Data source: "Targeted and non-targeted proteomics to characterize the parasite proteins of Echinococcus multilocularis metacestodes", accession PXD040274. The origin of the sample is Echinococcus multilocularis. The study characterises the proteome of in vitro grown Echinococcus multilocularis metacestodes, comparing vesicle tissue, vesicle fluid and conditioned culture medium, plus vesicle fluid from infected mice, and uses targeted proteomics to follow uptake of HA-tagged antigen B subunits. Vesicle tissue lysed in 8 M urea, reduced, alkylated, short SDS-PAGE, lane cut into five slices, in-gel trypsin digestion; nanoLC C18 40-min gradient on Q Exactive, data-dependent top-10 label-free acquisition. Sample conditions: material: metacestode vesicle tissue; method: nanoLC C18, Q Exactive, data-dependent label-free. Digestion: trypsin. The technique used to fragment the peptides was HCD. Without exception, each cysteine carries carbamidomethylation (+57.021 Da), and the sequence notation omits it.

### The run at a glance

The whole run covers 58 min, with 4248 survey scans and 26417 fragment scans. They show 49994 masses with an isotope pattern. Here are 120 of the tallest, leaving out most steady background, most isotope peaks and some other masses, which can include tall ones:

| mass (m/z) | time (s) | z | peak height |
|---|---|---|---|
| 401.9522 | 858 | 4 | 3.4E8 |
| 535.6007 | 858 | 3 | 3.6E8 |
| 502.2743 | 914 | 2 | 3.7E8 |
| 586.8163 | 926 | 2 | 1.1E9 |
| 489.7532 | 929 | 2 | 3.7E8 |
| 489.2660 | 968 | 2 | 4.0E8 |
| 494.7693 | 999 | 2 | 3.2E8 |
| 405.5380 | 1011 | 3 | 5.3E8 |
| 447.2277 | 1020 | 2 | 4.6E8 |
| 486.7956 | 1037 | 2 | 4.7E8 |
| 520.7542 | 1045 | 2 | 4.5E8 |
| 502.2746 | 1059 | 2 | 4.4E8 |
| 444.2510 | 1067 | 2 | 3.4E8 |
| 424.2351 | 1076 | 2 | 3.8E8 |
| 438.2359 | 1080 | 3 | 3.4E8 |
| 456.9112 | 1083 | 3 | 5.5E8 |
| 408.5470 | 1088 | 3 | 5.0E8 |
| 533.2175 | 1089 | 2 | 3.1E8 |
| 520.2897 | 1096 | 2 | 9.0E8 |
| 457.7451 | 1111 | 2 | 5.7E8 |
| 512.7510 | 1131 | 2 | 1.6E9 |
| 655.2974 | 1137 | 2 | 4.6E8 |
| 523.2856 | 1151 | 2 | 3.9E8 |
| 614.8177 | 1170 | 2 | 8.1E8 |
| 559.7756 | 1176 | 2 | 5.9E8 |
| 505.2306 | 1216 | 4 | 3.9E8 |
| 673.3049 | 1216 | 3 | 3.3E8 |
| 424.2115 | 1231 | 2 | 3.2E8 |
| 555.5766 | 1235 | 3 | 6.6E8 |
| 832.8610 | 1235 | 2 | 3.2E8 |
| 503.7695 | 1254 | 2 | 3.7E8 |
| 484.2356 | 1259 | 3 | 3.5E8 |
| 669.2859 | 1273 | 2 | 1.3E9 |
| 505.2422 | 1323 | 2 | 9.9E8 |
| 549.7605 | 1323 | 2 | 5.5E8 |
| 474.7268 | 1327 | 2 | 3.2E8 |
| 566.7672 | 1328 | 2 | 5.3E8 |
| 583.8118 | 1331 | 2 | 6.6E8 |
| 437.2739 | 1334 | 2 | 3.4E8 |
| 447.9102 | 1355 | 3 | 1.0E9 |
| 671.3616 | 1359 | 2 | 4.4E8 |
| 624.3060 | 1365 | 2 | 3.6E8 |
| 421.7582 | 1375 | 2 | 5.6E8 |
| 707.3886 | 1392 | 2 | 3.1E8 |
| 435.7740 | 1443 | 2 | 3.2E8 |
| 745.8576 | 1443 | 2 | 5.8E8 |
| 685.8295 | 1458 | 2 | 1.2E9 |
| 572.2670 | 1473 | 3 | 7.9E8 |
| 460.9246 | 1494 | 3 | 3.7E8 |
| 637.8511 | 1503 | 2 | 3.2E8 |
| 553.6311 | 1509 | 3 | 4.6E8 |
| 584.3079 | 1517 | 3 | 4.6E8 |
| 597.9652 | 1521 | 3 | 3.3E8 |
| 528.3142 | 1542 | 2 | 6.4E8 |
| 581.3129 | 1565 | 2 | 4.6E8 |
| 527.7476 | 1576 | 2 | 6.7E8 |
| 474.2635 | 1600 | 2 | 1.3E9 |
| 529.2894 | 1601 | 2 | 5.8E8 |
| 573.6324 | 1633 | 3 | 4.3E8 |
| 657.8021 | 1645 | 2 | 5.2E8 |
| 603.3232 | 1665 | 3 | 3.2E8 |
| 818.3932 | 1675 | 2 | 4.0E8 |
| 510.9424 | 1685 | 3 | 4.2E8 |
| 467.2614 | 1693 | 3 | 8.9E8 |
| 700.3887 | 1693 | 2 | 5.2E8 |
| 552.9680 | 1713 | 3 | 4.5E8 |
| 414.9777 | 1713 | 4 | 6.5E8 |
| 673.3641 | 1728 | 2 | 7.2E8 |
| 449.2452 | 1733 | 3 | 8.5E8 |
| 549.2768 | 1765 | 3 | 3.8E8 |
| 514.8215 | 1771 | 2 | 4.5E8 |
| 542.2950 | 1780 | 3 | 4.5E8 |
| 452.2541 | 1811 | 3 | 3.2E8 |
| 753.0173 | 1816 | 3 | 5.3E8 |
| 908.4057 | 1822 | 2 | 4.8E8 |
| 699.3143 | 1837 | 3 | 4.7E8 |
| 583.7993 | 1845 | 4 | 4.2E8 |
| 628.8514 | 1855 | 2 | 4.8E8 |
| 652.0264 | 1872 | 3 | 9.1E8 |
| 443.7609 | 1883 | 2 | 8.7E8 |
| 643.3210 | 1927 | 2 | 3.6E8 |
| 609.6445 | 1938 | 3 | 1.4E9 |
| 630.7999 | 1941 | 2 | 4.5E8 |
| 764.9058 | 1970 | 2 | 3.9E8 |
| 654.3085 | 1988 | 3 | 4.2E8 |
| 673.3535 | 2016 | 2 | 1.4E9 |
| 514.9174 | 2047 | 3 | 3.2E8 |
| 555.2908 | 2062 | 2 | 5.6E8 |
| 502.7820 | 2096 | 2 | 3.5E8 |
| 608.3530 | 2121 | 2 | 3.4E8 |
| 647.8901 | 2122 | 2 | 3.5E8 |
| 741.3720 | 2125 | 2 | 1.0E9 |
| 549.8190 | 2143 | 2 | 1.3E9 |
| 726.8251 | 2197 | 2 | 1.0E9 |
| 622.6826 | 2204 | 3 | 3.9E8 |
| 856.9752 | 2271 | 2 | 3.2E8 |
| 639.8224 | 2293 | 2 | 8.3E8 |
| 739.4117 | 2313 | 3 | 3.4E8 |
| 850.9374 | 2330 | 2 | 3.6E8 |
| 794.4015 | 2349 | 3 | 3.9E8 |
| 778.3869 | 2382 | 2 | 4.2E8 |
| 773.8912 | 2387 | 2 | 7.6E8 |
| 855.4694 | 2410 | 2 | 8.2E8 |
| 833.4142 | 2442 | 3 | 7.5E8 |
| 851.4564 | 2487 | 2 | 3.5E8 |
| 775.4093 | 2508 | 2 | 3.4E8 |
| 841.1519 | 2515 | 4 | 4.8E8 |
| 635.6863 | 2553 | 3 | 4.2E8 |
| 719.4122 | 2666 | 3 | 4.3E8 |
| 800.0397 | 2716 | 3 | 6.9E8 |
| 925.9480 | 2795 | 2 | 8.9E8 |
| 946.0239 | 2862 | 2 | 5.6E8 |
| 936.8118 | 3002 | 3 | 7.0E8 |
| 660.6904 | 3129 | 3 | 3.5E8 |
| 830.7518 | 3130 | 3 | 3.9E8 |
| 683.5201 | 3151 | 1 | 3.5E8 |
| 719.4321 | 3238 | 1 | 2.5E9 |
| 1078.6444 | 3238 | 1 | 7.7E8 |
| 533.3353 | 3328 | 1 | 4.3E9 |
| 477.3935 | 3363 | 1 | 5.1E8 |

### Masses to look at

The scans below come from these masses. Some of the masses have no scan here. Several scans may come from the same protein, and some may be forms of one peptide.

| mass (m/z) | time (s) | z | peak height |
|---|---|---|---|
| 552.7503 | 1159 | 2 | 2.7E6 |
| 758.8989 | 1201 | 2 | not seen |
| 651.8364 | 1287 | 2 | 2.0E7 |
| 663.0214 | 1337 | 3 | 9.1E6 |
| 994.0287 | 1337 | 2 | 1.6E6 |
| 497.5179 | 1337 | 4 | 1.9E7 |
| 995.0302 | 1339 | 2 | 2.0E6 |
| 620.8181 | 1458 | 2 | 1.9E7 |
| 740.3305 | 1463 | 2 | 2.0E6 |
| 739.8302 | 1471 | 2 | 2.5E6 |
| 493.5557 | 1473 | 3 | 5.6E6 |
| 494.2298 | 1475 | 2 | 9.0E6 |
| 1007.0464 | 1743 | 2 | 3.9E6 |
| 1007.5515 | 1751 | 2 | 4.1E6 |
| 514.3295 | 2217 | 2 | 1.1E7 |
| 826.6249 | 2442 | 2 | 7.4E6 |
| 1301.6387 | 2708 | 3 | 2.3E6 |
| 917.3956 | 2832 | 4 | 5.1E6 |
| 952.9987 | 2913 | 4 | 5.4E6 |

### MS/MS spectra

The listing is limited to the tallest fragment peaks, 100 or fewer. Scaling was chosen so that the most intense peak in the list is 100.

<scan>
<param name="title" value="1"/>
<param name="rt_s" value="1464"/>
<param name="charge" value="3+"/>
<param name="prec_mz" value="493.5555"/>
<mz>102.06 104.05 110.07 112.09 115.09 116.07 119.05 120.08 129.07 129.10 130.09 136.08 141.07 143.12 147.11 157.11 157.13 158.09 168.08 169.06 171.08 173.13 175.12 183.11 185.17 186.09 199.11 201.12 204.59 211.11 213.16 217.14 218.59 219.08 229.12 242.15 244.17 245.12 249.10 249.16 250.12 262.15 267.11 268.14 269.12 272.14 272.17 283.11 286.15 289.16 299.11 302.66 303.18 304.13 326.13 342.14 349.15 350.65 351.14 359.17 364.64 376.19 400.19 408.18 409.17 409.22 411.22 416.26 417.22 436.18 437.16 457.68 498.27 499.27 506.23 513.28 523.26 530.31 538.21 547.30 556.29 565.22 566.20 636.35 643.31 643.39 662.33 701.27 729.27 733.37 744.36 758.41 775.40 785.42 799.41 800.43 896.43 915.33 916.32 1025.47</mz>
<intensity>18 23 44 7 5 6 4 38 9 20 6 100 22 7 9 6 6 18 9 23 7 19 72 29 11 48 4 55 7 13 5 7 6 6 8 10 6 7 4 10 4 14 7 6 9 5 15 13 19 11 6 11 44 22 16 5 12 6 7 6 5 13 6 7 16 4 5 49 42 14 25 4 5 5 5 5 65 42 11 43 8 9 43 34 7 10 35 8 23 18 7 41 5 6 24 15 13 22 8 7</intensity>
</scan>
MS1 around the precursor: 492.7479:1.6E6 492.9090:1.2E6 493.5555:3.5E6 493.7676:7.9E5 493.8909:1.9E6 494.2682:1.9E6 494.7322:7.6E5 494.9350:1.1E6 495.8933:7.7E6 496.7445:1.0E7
Assignment: QGMHEYADMIQR
How sure: 99%
Protein: Far upstream fuse binding protein (A0A068Y9H3)
Annotation:
- 175.12: y1 +R
- 303.18: y2 +Q
- 416.26: y3 +I
- 547.30: y4 +M
- 662.33: y5 +D
- 733.37: y6 +A
- 896.43: y7 +Y
- 1025.47: y8 +E
- 186.09: b2 +QG
- 409.17: b7²⁺
- 157.11: y1-H2O
- 286.15: y2-NH3
- 168.08: b2-H2O
- 169.06: b2-NH3
- 299.11: b3-H2O
- 436.18: b4-H2O
- 437.16: b4-NH3
- 218.59: b4-H2O²⁺
- 565.22: b5-H2O
- 566.20: b5-NH3
- 283.11: b5-H2O²⁺
- 729.27: b6-NH3
- 364.64: b6-H2O²⁺
- 915.33: b8-NH3
- 457.68: b8-H2O²⁺
- 158.09: a2
- 242.15: internal-IQ
- 249.10: internal-HE-H2O
- 267.11: internal-HE
- 102.06: imm E
- 104.05: imm M
- 110.07: imm H
- 112.09: imm R-NH3
- 136.08: imm Y
Likely also present: ANYLFNSR (2+, m/z 492.75): y2 262.15, b3 349.15, y3 376.19, y4 523.26, y5 636.35, y6 799.41

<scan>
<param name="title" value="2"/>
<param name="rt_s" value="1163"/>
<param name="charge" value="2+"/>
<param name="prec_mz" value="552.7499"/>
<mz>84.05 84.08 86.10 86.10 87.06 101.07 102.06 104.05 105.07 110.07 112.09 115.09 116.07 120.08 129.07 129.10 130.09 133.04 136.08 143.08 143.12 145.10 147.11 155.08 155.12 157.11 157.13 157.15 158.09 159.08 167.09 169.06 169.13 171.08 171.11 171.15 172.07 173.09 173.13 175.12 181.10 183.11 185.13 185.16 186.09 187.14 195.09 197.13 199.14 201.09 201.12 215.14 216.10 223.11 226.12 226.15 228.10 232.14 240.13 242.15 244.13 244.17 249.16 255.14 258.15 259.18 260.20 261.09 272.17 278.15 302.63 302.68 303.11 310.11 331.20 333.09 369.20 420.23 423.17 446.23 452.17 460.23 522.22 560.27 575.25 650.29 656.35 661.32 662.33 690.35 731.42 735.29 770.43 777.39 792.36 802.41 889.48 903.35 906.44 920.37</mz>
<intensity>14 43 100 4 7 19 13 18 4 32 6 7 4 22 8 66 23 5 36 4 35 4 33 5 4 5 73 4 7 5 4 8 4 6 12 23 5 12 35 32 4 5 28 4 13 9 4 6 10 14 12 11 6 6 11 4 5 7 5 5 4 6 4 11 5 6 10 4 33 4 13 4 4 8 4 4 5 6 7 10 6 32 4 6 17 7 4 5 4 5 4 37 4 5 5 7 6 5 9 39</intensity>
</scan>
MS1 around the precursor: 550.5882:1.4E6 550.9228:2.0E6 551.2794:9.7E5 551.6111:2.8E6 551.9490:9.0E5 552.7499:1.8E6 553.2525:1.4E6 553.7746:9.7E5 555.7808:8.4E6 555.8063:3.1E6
Assignment: ALGQCDGMPR
How sure: 99%
Protein: Zinc finger RING type (EmuJ_000844600, A0A068YES4)
Annotation:
- 175.12: y1 +R
- 272.17: y2 +P
- 460.23: y4 +GM
- 575.25: y5 +D
- 735.29: y6 +C
- 920.37: y8 +GQ
- 185.13: b2 +AL
- 242.15: b3 +G
- 157.11: y1-H2O
- 158.09: y1-NH3
- 255.14: y2-NH3
- 423.17: y7-H2O²⁺
- 903.35: y8-NH3
- 452.17: y8-NH3²⁺
- 157.13: a2
- 333.09: internal-CDG
- 84.05: imm Q-NH3
- 86.10: imm L/I
- 101.07: imm Q
- 104.05: imm M
- 112.09: imm R-NH3
- 133.04: imm C(cam)

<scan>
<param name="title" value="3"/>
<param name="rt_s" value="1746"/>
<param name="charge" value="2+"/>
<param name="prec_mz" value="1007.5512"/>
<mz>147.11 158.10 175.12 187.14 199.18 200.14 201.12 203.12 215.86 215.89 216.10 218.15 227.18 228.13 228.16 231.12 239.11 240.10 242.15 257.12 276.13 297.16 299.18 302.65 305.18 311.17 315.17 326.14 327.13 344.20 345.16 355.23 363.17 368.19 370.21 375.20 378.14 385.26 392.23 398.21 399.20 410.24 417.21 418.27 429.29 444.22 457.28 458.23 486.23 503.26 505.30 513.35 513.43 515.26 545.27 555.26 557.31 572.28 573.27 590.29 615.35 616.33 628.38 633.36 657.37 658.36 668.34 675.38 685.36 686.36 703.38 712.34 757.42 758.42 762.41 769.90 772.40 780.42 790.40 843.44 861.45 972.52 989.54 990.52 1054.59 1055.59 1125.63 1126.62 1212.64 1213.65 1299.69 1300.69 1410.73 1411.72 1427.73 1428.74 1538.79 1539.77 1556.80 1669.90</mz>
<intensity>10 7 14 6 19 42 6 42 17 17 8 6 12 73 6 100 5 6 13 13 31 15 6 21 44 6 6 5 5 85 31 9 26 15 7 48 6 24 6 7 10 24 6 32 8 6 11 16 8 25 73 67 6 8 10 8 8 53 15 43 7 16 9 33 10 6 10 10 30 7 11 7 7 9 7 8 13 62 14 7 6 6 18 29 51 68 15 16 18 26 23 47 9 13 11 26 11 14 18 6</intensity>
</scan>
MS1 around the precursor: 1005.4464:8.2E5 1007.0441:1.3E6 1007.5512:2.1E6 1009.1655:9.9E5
Assignment: MVLIQQSSAPTVEDKPLR picked at isotope +2
How sure: 60%
Alternative assignments: MVLIQQ[Deamidated]SSAPTVEDKPLR picked at isotope +1 [35%]
Protein: Far upstream fuse binding protein (A0A068Y9H3)
Annotation for the first candidate:
- 175.12: y1 +R
- 385.26: y3 +PL
- 513.35: y4 +K
- 628.38: y5 +D
- 757.42: y6 +E
- 1054.59: y9 +PTV
- 1125.63: y10 +A
- 1299.69: y12 +SS
- 231.12: b2 +MV
- 344.20: b3 +L
- 457.28: b4 +I
- 1410.73: y13-NH3
- 1538.79: y14-NH3
- 203.12: a2
- 429.29: a4
- 355.23: internal-LIQ
- 370.21: internal-IQQ
- 758.42: y6 13C
- 1055.59: y9 13C
- 1126.62: y10 13C
- 1300.69: y12 13C

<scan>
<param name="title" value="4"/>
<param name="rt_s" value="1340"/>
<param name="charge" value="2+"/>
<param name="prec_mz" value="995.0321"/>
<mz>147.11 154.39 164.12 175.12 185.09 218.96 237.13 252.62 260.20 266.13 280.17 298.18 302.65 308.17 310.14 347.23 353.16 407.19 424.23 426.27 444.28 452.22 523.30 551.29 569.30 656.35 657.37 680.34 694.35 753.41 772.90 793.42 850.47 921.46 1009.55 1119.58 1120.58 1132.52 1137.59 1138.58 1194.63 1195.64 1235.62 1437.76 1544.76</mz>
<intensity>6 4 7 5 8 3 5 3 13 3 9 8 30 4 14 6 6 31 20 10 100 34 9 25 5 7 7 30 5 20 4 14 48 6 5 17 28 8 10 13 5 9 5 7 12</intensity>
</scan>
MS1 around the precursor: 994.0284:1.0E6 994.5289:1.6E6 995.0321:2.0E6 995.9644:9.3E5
Assignment: VSGAHVEISKEPPPDPSIK picked at isotope +2
How sure: 99%
Protein: Far upstream fuse binding protein (A0A068Y9H3)
Annotation:
- 147.11: y1 +K
- 260.20: y2 +I
- 347.23: y3 +S
- 444.28: y4 +P
- 656.35: y6 +PD
- 753.41: y7 +P
- 850.47: y8 +P
- 1194.63: y11 +SKE
- 452.22: b5
- 551.29: b6 +V
- 680.34: b7 +E
- 793.42: b8 +I
- 1137.59: b11 +SKE
- 569.30: b11²⁺
- 426.27: y4-H2O
- 1119.58: b11-H2O
- 1120.58: b11-NH3
- 424.23: a5
- 523.30: a6
- 185.09: internal-PS
- 237.13: internal-HV
- 266.13: internal-GAH
- 280.17: internal-PSI-H2O
- 298.18: internal-PSI
- 308.17: internal-AHV
- 310.14: internal-PPD
- 353.16: internal-SGAH
- 407.19: internal-PPPD
- 1138.58: b11 13C
- 1195.64: y11 13C

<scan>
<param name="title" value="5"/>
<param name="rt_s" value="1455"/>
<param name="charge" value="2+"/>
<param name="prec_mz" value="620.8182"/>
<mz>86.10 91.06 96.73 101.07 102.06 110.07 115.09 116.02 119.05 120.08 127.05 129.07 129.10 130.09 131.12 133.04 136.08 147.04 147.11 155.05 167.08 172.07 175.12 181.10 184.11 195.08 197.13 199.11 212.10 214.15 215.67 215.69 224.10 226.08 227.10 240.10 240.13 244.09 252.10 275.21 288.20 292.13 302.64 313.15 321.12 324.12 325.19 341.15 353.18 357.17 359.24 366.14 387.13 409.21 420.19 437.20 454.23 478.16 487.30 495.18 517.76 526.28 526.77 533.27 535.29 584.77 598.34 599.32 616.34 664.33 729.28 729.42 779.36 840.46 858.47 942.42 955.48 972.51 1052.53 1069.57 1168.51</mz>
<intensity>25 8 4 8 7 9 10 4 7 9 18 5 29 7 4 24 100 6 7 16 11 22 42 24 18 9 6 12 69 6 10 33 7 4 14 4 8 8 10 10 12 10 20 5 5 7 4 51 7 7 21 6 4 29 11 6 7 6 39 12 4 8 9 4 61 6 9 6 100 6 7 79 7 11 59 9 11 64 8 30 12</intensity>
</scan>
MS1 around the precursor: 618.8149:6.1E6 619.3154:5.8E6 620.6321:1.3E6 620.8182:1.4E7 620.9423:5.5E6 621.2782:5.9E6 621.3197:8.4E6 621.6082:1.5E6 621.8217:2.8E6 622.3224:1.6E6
Assignment: GNPNEIEQAIR
How sure: 99%
Protein: Far upstream fuse binding protein (A0A068Y9H3)
Annotation:
- 175.12: y1 +R
- 288.20: y2 +I
- 359.24: y3 +A
- 487.30: y4 +Q
- 616.34: y5 +E
- 729.42: y6 +I
- 858.47: y7 +E
- 972.51: y8 +N
- 1069.57: y9 +P
- 535.29: y9²⁺
- 172.07: b2 +GN
- 598.34: y5-H2O
- 599.32: y5-NH3
- 840.46: y7-H2O
- 955.48: y8-NH3
- 526.28: y9-H2O²⁺
- 526.77: y9-NH3²⁺
- 155.05: b2-NH3
- 252.10: b3-NH3
- 366.14: b4-NH3
- 495.18: b5-NH3
- 184.11: internal-NP-CO
- 212.10: internal-NP
- 226.08: internal-NE-H2O
- 244.09: internal-NE
- 341.15: internal-PNE
- 454.23: internal-PNEI
- 86.10: imm L/I
- 101.07: imm Q
- 102.06: imm E
Likely also present: YQQLCPEYDEMEKK (3+, m/z 620.94): y1 147.11, y2 275.21, b2 292.13, b3 420.19, b4 533.27, y5 664.33, y6 779.36, y9 1168.51

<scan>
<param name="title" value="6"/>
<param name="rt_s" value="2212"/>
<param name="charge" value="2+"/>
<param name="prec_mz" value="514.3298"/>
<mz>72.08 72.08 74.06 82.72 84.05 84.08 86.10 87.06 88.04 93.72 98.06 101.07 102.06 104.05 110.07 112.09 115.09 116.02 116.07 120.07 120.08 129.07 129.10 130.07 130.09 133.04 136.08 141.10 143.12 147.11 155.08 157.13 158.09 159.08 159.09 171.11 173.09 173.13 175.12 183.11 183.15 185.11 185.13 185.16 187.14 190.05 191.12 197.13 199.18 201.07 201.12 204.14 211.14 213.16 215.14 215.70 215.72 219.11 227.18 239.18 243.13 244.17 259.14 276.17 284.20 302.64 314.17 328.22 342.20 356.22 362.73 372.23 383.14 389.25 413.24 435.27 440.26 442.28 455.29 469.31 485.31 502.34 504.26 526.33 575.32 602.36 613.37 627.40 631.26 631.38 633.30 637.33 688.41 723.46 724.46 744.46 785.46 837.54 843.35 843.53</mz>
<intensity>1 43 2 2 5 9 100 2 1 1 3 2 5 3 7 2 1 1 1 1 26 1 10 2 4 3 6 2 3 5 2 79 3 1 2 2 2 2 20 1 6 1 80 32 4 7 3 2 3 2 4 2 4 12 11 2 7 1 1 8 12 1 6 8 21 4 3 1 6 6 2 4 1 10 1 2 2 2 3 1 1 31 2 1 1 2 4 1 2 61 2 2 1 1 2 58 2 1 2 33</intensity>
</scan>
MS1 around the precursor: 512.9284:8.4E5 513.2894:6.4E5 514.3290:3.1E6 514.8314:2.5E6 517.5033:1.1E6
Assignment: ALVIEIITR
How sure: 99%
Protein: Far upstream fuse binding protein (A0A068Y9H3)
Annotation:
- 175.12: y1 +R
- 276.17: y2 +T
- 389.25: y3 +I
- 502.34: y4 +I
- 631.38: y5 +E
- 744.46: y6 +I
- 843.53: y7 +V
- 185.13: b2 +AL
- 284.20: b3 +V
- 526.33: b5 +IE
- 158.09: y1-NH3
- 259.14: y2-NH3
- 372.23: y3-NH3
- 485.31: y4-NH3
- 613.37: y5-H2O
- 157.13: a2
- 185.16: internal-LV-CO
- 187.14: internal-IT-CO
- 197.13: internal-IT-H2O
- 199.18: internal-II-CO
- 213.16: internal-LV
- 215.14: internal-IT
- 227.18: internal-II
- 243.13: internal-IE
- 328.22: internal-IIT
- 342.20: internal-VIE
- 356.22: internal-IEI
- 455.29: internal-LVIE
- 72.08: imm V
- 74.06: imm T
- 84.05: imm E-H2O
- 86.10: imm L/I
- 102.06: imm E
- 112.09: imm R-NH3

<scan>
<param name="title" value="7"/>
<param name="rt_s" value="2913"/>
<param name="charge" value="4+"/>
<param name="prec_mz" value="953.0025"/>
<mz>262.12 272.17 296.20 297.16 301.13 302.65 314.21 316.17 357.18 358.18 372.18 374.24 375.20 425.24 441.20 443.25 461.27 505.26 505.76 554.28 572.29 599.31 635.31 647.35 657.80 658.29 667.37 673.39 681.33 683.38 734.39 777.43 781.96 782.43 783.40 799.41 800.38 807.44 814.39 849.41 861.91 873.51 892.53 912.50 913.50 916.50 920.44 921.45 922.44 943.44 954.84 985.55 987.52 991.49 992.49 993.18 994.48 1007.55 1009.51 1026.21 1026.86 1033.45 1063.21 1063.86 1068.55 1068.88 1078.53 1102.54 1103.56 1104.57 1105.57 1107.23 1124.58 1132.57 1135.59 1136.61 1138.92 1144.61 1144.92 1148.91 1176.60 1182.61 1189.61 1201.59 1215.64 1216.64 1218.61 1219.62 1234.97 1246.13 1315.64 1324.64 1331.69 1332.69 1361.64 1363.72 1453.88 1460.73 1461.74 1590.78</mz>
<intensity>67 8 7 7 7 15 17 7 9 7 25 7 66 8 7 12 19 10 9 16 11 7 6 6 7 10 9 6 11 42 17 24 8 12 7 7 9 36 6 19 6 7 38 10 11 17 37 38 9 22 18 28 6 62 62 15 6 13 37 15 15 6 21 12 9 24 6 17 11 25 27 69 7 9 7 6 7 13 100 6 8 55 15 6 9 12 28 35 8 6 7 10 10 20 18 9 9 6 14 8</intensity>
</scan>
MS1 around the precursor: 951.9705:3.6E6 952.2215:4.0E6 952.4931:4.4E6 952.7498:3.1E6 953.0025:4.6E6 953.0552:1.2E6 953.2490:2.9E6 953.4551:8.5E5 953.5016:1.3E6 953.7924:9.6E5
Assignment: no peptide assigned

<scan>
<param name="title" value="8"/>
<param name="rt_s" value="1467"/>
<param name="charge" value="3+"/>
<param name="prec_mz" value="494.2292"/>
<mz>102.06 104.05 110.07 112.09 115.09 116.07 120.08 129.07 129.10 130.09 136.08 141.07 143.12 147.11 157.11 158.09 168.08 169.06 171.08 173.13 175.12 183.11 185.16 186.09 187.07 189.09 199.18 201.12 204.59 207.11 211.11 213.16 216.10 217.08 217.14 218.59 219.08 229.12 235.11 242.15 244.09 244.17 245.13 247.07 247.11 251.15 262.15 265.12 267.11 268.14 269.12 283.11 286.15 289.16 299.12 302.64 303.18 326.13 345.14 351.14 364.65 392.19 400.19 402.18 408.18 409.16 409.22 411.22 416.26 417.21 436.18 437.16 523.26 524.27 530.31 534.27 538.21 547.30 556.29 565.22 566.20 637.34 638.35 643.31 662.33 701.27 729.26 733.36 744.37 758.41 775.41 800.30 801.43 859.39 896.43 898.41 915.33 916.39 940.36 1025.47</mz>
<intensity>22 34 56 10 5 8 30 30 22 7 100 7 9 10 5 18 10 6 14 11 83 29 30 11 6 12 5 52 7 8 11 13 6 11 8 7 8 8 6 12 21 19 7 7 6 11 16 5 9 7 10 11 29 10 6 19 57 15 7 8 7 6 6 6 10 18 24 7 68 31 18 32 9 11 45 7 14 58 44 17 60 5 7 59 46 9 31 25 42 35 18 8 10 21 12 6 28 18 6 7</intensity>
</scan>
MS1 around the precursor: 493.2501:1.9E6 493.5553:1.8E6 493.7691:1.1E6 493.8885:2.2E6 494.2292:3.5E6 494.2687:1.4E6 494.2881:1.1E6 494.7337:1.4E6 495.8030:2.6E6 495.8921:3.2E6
Assignment: QGMHEYADMIQR picked at isotope +2
How sure: 90%
Protein: Far upstream fuse binding protein (A0A068Y9H3)
Annotation:
- 175.12: y1 +R
- 303.18: y2 +Q
- 416.26: y3 +I
- 547.30: y4 +M
- 662.33: y5 +D
- 733.36: y6 +A
- 896.43: y7 +Y
- 1025.47: y8 +E
- 186.09: b2 +QG
- 409.16: b7²⁺
- 157.11: y1-H2O
- 286.15: y2-NH3
- 168.08: b2-H2O
- 169.06: b2-NH3
- 299.12: b3-H2O
- 436.18: b4-H2O
- 437.16: b4-NH3
- 218.59: b4-H2O²⁺
- 219.08: b4-NH3²⁺
- 565.22: b5-H2O
- 566.20: b5-NH3
- 283.11: b5-H2O²⁺
- 729.26: b6-NH3
- 364.65: b6-H2O²⁺
- 800.30: b7-NH3
- 915.33: b8-NH3
- 158.09: a2
- 187.07: internal-AD
- 207.11: internal-YA-CO
- 235.11: internal-YA
- 242.15: internal-IQ
- 247.07: internal-DM
- 267.11: internal-HE
- 102.06: imm E
- 104.05: imm M
- 110.07: imm H
- 112.09: imm R-NH3
- 136.08: imm Y

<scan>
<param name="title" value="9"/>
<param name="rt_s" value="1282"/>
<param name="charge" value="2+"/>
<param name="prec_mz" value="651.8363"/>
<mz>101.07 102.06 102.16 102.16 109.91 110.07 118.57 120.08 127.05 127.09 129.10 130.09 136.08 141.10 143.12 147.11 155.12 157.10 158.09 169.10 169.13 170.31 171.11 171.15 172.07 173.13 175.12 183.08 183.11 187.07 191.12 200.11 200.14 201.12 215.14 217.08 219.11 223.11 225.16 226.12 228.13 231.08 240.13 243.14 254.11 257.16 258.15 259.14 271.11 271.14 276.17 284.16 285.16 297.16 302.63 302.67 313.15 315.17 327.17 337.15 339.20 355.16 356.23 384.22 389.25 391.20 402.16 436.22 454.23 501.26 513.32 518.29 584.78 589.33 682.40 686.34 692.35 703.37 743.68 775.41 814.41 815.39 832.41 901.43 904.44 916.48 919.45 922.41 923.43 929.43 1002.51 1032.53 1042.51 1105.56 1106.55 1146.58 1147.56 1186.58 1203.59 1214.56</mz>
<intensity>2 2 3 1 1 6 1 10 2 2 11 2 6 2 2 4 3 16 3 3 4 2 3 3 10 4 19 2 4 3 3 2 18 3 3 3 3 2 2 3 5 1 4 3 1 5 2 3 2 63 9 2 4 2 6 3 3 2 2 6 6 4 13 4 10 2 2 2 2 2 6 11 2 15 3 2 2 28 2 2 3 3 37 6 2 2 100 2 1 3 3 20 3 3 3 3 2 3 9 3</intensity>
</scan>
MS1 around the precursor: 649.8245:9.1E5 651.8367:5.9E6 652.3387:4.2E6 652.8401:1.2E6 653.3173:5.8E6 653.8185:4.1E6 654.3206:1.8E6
Assignment: VGNLSENAEITR
How sure: 99%
Protein: Far upstream fuse binding protein (A0A068Y9H3)
Annotation:
- 175.12: y1 +R
- 276.17: y2 +T
- 389.25: y3 +I
- 518.29: y4 +E
- 589.33: y5 +A
- 703.37: y6 +N
- 832.41: y7 +E
- 919.45: y8 +S
- 1032.53: y9 +L
- 1146.58: y10 +N
- 1203.59: y11 +G
- 157.10: b2 +VG
- 271.14: b3 +N
- 384.22: b4 +L
- 158.09: y1-NH3
- 259.14: y2-NH3
- 815.39: y7-NH3
- 901.43: y8-H2O
- 1186.58: y11-NH3
- 254.11: b3-NH3
- 454.23: b5-NH3
- 129.10: a2
- 243.14: a3
- 356.23: a4
- 172.07: internal-GN
- 173.13: internal-LS-CO
- 183.11: internal-LS-H2O
- 200.14: internal-NL-CO
- 201.12: internal-LS
- 215.14: internal-IT
- 217.08: internal-SE
- 228.13: internal-NL
- 285.16: internal-GNL
- 402.16: internal-SENA
- 102.06: imm E

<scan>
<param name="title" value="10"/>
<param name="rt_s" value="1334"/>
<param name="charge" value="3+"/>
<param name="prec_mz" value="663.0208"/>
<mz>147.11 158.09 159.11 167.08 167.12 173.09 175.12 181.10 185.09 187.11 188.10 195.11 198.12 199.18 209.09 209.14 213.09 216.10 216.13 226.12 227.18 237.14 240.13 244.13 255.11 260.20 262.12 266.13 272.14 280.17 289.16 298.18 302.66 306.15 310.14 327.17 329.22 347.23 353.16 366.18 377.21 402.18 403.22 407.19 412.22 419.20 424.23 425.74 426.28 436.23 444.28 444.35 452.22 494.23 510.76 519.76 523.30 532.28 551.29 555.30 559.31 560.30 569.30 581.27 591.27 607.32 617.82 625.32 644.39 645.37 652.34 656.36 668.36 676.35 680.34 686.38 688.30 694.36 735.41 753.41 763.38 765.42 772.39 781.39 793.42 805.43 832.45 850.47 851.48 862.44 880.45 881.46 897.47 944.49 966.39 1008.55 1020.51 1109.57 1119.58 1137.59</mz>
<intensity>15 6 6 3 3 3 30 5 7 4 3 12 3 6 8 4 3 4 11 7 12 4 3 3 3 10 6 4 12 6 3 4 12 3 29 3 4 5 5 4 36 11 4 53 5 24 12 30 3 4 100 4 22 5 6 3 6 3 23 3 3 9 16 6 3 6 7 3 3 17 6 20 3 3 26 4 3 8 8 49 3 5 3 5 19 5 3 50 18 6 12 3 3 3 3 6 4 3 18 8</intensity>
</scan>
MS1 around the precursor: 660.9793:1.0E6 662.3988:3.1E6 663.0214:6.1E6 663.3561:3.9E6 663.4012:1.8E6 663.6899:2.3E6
Assignment: VSGAHVEISKEPPPDPSIK
How sure: 99%
Protein: Far upstream fuse binding protein (A0A068Y9H3)
Annotation:
- 147.11: y1 +K
- 260.20: y2 +I
- 347.23: y3 +S
- 444.28: y4 +P
- 559.31: y5 +D
- 656.36: y6 +P
- 753.41: y7 +P
- 377.21: y7²⁺
- 850.47: y8 +P
- 425.74: y8²⁺
- 944.49: y18²⁺
- 187.11: b2 +VS
- 244.13: b3 +G
- 452.22: b5 +AH
- 551.29: b6 +V
- 680.34: b7 +E
- 793.42: b8 +I
- 880.45: b9 +S
- 1008.55: b10 +K
- 1137.59: b11 +E
- 569.30: b11²⁺
- 617.82: b12²⁺ +P
- 772.39: b15²⁺ +PPD
- 329.22: y3-H2O
- 735.41: y7-H2O
- 832.45: y8-H2O
- 226.12: b3-H2O
- 862.44: b9-H2O
- 1119.58: b11-H2O
- 560.30: b11-H2O²⁺
- 763.38: b15-H2O²⁺
- 159.11: a2
- 216.13: a3
- 424.23: a5
- 523.30: a6
- 652.34: a7
- 765.42: a8
- 167.08: internal-PS-H2O
- 167.12: internal-PP-CO
- 185.09: internal-PS
- 195.11: internal-PP
- 209.14: internal-HV-CO
- 213.09: internal-PD
- 216.10: internal-SGA
- 237.14: internal-HV
- 266.13: internal-GAH
- 280.17: internal-PSI-H2O
- 298.18: internal-PSI
- 310.14: internal-PPD
- 353.16: internal-SGAH
- 366.18: internal-HVE
- 407.19: internal-PPPD
- 591.27: internal-PPPDPS

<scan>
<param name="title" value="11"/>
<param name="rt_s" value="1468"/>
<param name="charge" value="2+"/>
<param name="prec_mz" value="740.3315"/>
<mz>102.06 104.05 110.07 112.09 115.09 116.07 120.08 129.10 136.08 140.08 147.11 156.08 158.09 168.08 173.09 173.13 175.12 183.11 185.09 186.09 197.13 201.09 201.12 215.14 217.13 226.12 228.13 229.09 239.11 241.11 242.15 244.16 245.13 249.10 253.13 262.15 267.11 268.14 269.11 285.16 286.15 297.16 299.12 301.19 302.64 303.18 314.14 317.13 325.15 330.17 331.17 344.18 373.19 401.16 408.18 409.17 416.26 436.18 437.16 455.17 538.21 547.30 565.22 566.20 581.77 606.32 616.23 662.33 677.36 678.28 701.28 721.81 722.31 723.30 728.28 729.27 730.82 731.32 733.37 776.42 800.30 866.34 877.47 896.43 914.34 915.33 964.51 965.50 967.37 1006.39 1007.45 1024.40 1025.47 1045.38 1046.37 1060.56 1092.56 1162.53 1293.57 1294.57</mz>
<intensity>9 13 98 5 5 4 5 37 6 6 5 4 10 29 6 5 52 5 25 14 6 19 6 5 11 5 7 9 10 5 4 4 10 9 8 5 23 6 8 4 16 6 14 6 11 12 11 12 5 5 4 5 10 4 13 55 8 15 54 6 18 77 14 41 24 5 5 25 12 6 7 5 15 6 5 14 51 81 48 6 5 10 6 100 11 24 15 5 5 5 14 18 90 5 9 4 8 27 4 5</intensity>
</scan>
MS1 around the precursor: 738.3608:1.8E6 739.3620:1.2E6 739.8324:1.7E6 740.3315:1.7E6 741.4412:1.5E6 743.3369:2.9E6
Assignment: QGMHEYADMIQR picked at isotope +1
How sure: 99%
Protein: Far upstream fuse binding protein (A0A068Y9H3)
Annotation:
- 175.12: y1 +R
- 303.18: y2 +Q
- 416.26: y3 +I
- 547.30: y4 +M
- 662.33: y5 +D
- 733.37: y6 +A
- 896.43: y7 +Y
- 1025.47: y8 +E
- 1162.53: y9 +H
- 581.77: y9²⁺
- 1293.57: y10 +M
- 186.09: b2 +QG
- 317.13: b3 +M
- 409.17: b7²⁺
- 286.15: y2-NH3
- 1007.45: y8-H2O
- 168.08: b2-H2O
- 299.12: b3-H2O
- 436.18: b4-H2O
- 437.16: b4-NH3
- 565.22: b5-H2O
- 566.20: b5-NH3
- 728.28: b6-H2O
- 729.27: b6-NH3
- 800.30: b7-NH3
- 914.34: b8-H2O
- 915.33: b8-NH3
- 1045.38: b9-H2O
- 1046.37: b9-NH3
- 158.09: a2
- 730.82: precursor-H2O²⁺
- 731.32: precursor-NH3²⁺
- 239.11: internal-HE-CO
- 241.11: internal-MH-CO
- 242.15: internal-IQ
- 249.10: internal-HE-H2O
- 267.11: internal-HE
- 269.11: internal-MH
- 455.17: internal-GMHE
- 102.06: imm E
- 104.05: imm M
- 110.07: imm H
- 112.09: imm R-NH3
- 136.08: imm Y
- 1294.57: y10 13C

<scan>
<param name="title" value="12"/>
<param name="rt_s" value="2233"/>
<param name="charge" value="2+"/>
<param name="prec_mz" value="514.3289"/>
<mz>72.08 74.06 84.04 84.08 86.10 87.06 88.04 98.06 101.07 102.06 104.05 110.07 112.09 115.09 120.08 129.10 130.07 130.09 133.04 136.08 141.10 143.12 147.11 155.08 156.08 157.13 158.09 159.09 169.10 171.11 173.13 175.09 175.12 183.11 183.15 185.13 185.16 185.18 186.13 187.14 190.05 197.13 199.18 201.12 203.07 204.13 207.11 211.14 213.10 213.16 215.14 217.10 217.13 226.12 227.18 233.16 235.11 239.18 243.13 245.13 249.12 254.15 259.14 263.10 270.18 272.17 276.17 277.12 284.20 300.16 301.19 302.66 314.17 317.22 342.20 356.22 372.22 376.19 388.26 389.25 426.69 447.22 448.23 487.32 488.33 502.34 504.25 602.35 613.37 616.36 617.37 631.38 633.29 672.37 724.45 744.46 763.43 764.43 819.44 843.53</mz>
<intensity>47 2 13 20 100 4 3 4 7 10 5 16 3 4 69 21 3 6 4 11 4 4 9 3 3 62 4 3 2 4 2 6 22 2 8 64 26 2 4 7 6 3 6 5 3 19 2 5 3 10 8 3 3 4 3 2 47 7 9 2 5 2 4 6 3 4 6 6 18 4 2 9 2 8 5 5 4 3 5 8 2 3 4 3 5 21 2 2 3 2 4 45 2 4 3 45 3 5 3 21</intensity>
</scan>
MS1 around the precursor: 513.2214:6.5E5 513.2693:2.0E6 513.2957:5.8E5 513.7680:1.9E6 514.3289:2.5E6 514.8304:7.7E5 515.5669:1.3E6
The same precursor as scan 6 and at about the same time. The peaks in common include that scan's b3, y1, y2, y3, y4, y5, y6 and y7.
Assignment: ALVIEIITR
How sure: 99%
Protein: Far upstream fuse binding protein (A0A068Y9H3)
Annotation:
- 175.12: y1 +R
- 276.17: y2 +T
- 389.25: y3 +I
- 502.34: y4 +I
- 631.38: y5 +E
- 744.46: y6 +I
- 843.53: y7 +V
- 185.13: b2 +AL
- 284.20: b3 +V
- 158.09: y1-NH3
- 259.14: y2-NH3
- 372.22: y3-NH3
- 613.37: y5-H2O
- 157.13: a2
- 185.16: internal-LV-CO
- 187.14: internal-IT-CO
- 197.13: internal-IT-H2O
- 199.18: internal-II-CO
- 213.16: internal-LV
- 215.14: internal-IT
- 227.18: internal-II
- 243.13: internal-IE
- 342.20: internal-VIE
- 356.22: internal-IEI
- 72.08: imm V
- 74.06: imm T
- 84.04: imm E-H2O
- 86.10: imm L/I
- 102.06: imm E
- 112.09: imm R-NH3
Likely also present: DFFEVAIGK (2+, m/z 513.27): y1 147.11, y2 204.13, b2 263.10, y3 317.22, y4 388.26, y5 487.32, y7 763.43

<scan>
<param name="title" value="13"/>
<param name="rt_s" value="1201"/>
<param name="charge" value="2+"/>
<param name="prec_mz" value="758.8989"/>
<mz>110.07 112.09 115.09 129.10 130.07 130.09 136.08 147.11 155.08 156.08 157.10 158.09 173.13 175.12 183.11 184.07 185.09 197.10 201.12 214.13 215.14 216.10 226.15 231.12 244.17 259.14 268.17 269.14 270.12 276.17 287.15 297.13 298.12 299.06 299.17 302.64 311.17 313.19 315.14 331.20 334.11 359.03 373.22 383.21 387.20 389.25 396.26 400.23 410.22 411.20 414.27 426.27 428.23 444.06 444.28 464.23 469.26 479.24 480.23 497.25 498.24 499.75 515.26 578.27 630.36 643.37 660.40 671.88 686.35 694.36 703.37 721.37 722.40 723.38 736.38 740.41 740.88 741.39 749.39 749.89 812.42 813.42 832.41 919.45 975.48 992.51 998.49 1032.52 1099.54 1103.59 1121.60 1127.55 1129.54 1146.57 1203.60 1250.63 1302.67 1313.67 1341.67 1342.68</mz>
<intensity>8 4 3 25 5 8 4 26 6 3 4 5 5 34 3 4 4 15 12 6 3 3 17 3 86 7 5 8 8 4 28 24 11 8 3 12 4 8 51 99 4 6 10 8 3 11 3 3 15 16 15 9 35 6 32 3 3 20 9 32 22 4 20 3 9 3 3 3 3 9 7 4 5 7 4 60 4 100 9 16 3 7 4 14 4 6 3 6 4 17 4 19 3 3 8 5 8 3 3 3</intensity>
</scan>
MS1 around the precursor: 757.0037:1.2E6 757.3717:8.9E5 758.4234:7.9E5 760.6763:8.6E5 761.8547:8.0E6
Assignment: GRVGNLSENAEITR picked at isotope +1
How sure: 99%
Protein: Far upstream fuse binding protein (A0A068Y9H3)
Annotation:
- 175.12: y1 +R
- 276.17: y2 +T
- 389.25: y3 +I
- 703.37: y6 +NAE
- 832.41: y7 +E
- 919.45: y8 +S
- 1032.52: y9 +L
- 1146.57: y10 +N
- 1203.60: y11 +G
- 1302.67: y12 +V
- 214.13: b2 +GR
- 813.42: b8
- 464.23: b9²⁺ +N
- 998.49: b10 +A
- 499.75: b10²⁺
- 1127.55: b11 +E
- 1341.67: b13 +IT
- 158.09: y1-NH3
- 259.14: y2-NH3
- 686.35: y6-NH3
- 1129.54: y10-NH3
- 721.37: y13-NH3²⁺
- 197.10: b2-NH3
- 1099.54: a11
- 749.39: precursor-H2O²⁺
- 749.89: precursor-NH3²⁺
- 112.09: imm R-NH3
- 1342.68: b13 13C

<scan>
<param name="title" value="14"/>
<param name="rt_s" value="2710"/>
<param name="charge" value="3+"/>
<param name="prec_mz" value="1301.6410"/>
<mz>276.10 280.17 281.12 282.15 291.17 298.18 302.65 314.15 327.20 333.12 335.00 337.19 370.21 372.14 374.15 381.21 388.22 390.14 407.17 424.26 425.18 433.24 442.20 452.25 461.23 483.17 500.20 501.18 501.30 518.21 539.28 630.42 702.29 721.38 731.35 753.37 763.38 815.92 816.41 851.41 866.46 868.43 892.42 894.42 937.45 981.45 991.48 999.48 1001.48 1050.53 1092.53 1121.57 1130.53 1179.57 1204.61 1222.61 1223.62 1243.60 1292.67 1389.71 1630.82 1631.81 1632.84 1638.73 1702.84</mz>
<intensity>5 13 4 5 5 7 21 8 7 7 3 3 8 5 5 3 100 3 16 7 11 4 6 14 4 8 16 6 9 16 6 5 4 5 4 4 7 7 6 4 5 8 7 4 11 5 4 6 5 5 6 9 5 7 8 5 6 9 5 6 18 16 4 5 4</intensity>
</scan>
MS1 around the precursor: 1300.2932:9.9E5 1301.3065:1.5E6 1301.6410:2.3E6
Assignment: SGMGGQPSPLNYQHIATPTVYAPSGPISTVEMMIPGSK picked at isotope +2
How sure: 85%
Alternative assignments: other [15%]
Protein: Far upstream fuse binding protein (A0A068Y9H3)
Annotation:
- 291.17: y3 +GSK
- 388.22: y4 +P
- 501.30: y5 +I
- 763.38: y7 +MM
- 892.42: y8 +E
- 991.48: y9 +V
- 1092.53: y10 +T
- 1179.57: y11 +S
- 1292.67: y12 +I
- 1389.71: y13 +P
- 1630.82: y16 +PSG
- 815.92: y16²⁺
- 276.10: b3 +SGM
- 333.12: b4 +G
- 390.14: b5 +G
- 518.21: b6 +Q
- 702.29: b8 +PS
- 370.21: y4-H2O
- 372.14: b5-H2O
- 500.20: b6-H2O
- 501.18: b6-NH3
- 894.42: b10-H2O
- 280.17: internal-SPL-H2O
- 282.15: internal-PSP
- 298.18: internal-SPL
- 374.15: internal-MGGQ
- 452.25: internal-PSGPI
- 539.28: internal-PSGPIS
- 753.37: internal-PLNYQH

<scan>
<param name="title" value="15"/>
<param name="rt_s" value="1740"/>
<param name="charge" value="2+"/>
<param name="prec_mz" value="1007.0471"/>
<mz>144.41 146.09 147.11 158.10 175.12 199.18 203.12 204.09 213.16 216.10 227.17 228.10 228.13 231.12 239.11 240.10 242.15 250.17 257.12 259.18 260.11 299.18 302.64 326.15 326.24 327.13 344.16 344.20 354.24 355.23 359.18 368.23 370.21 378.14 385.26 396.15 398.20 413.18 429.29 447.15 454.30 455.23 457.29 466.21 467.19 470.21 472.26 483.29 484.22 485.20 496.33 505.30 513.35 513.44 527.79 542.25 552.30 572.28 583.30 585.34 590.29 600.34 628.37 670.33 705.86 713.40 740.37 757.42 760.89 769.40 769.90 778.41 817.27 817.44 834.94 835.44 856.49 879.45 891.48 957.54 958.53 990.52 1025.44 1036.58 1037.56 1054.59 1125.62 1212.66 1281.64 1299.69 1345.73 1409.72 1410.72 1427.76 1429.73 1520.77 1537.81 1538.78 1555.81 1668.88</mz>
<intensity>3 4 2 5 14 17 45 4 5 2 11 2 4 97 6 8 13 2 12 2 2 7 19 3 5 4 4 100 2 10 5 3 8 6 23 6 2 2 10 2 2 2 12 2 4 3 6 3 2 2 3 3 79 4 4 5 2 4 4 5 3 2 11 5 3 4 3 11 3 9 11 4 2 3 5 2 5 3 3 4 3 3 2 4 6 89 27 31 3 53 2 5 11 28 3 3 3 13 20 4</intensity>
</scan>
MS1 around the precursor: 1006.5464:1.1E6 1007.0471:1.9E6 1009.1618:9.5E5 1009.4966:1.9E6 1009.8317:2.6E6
Assignment: MVLIQQSSAPTVEDKPLR picked at isotope +1
How sure: 99%
Protein: Far upstream fuse binding protein (A0A068Y9H3)
Annotation:
- 175.12: y1 +R
- 385.26: y3 +PL
- 513.35: y4 +K
- 628.37: y5 +D
- 757.42: y6 +E
- 856.49: y7 +V
- 957.54: y8 +T
- 1054.59: y9 +P
- 527.79: y9²⁺
- 1125.62: y10 +A
- 1212.66: y11 +S
- 1299.69: y12 +S
- 1427.76: y13 +Q
- 1555.81: y14 +Q
- 778.41: y14²⁺
- 1668.88: y15 +I
- 834.94: y15²⁺
- 891.48: y16²⁺ +L
- 231.12: b2 +MV
- 344.20: b3 +L
- 457.29: b4 +I
- 585.34: b5 +Q
- 713.40: b6 +Q
- 368.23: y3-NH3
- 496.33: y4-NH3
- 1036.58: y9-H2O
- 1409.72: y13-H2O
- 1410.72: y13-NH3
- 705.86: y13-NH3²⁺
- 1537.81: y14-H2O
- 1538.78: y14-NH3
- 769.40: y14-H2O²⁺
- 769.90: y14-NH3²⁺
- 203.12: a2
- 429.29: a4
- 199.18: internal-LI-CO
- 213.16: internal-VL
- 216.10: internal-QS
- 227.17: internal-LI
- 242.15: internal-IQ
- 257.12: internal-QQ
- 326.15: internal-QQS-H2O
- 326.24: internal-VLI
- 344.16: internal-QQS
- 355.23: internal-LIQ
- 370.21: internal-IQQ
- 454.30: internal-VLIQ
- 483.29: internal-LIQQ

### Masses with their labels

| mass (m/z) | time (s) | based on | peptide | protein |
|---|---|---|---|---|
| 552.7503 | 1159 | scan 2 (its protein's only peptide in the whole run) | ALGQCDGMPR | Zinc finger RING type (A0A068YES4) (rests on one peptide) |
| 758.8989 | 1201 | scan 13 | GRVGNLSENAEITR picked at isotope +1 | Far upstream fuse binding protein (A0A068Y9H3) |
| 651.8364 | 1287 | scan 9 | VGNLSENAEITR | Far upstream fuse binding protein (A0A068Y9H3) |
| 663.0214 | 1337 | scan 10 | VSGAHVEISKEPPPDPSIK | Far upstream fuse binding protein (A0A068Y9H3) |
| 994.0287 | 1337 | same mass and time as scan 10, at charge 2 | VSGAHVEISKEPPPDPSIK | Far upstream fuse binding protein (A0A068Y9H3) |
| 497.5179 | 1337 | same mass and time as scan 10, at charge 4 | VSGAHVEISKEPPPDPSIK | Far upstream fuse binding protein (A0A068Y9H3) |
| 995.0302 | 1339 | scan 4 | VSGAHVEISKEPPPDPSIK picked at isotope +2 | Far upstream fuse binding protein (A0A068Y9H3) |
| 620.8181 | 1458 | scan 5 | GNPNEIEQAIR | Far upstream fuse binding protein (A0A068Y9H3) |
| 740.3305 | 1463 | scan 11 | QGMHEYADMIQR picked at isotope +1 | Far upstream fuse binding protein (A0A068Y9H3) |
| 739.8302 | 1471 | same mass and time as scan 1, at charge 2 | QGMHEYADMIQR | Far upstream fuse binding protein (A0A068Y9H3) |
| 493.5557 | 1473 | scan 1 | QGMHEYADMIQR | Far upstream fuse binding protein (A0A068Y9H3) |
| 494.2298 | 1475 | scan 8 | QGMHEYADMIQR picked at isotope +2 | Far upstream fuse binding protein (A0A068Y9H3) |
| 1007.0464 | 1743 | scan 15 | MVLIQQSSAPTVEDKPLR picked at isotope +1 | Far upstream fuse binding protein (A0A068Y9H3) |
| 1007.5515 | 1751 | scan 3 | MVLIQQSSAPTVEDKPLR picked at isotope +2 (uncertain) | Far upstream fuse binding protein (A0A068Y9H3) |
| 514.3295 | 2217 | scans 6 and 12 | ALVIEIITR | Far upstream fuse binding protein (A0A068Y9H3) |
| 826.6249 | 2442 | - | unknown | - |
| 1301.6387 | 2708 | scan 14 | SGMGGQPSPLNYQHIATPTVYAPSGPISTVEMMIPGSK picked at isotope +2 | Far upstream fuse binding protein (A0A068Y9H3) |
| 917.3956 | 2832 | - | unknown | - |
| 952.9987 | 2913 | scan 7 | unknown | - |

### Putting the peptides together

- Scans 1, 3, 4, 5, 6, 8, 9, 10, 11, 12, 13, 14 and 15: 8 peptides of Far upstream fuse binding protein (A0A068Y9H3). These scans cover residues 120-157, 180-197, 210-232, 257-275, 281-291 and 352-363 of its 519 residues.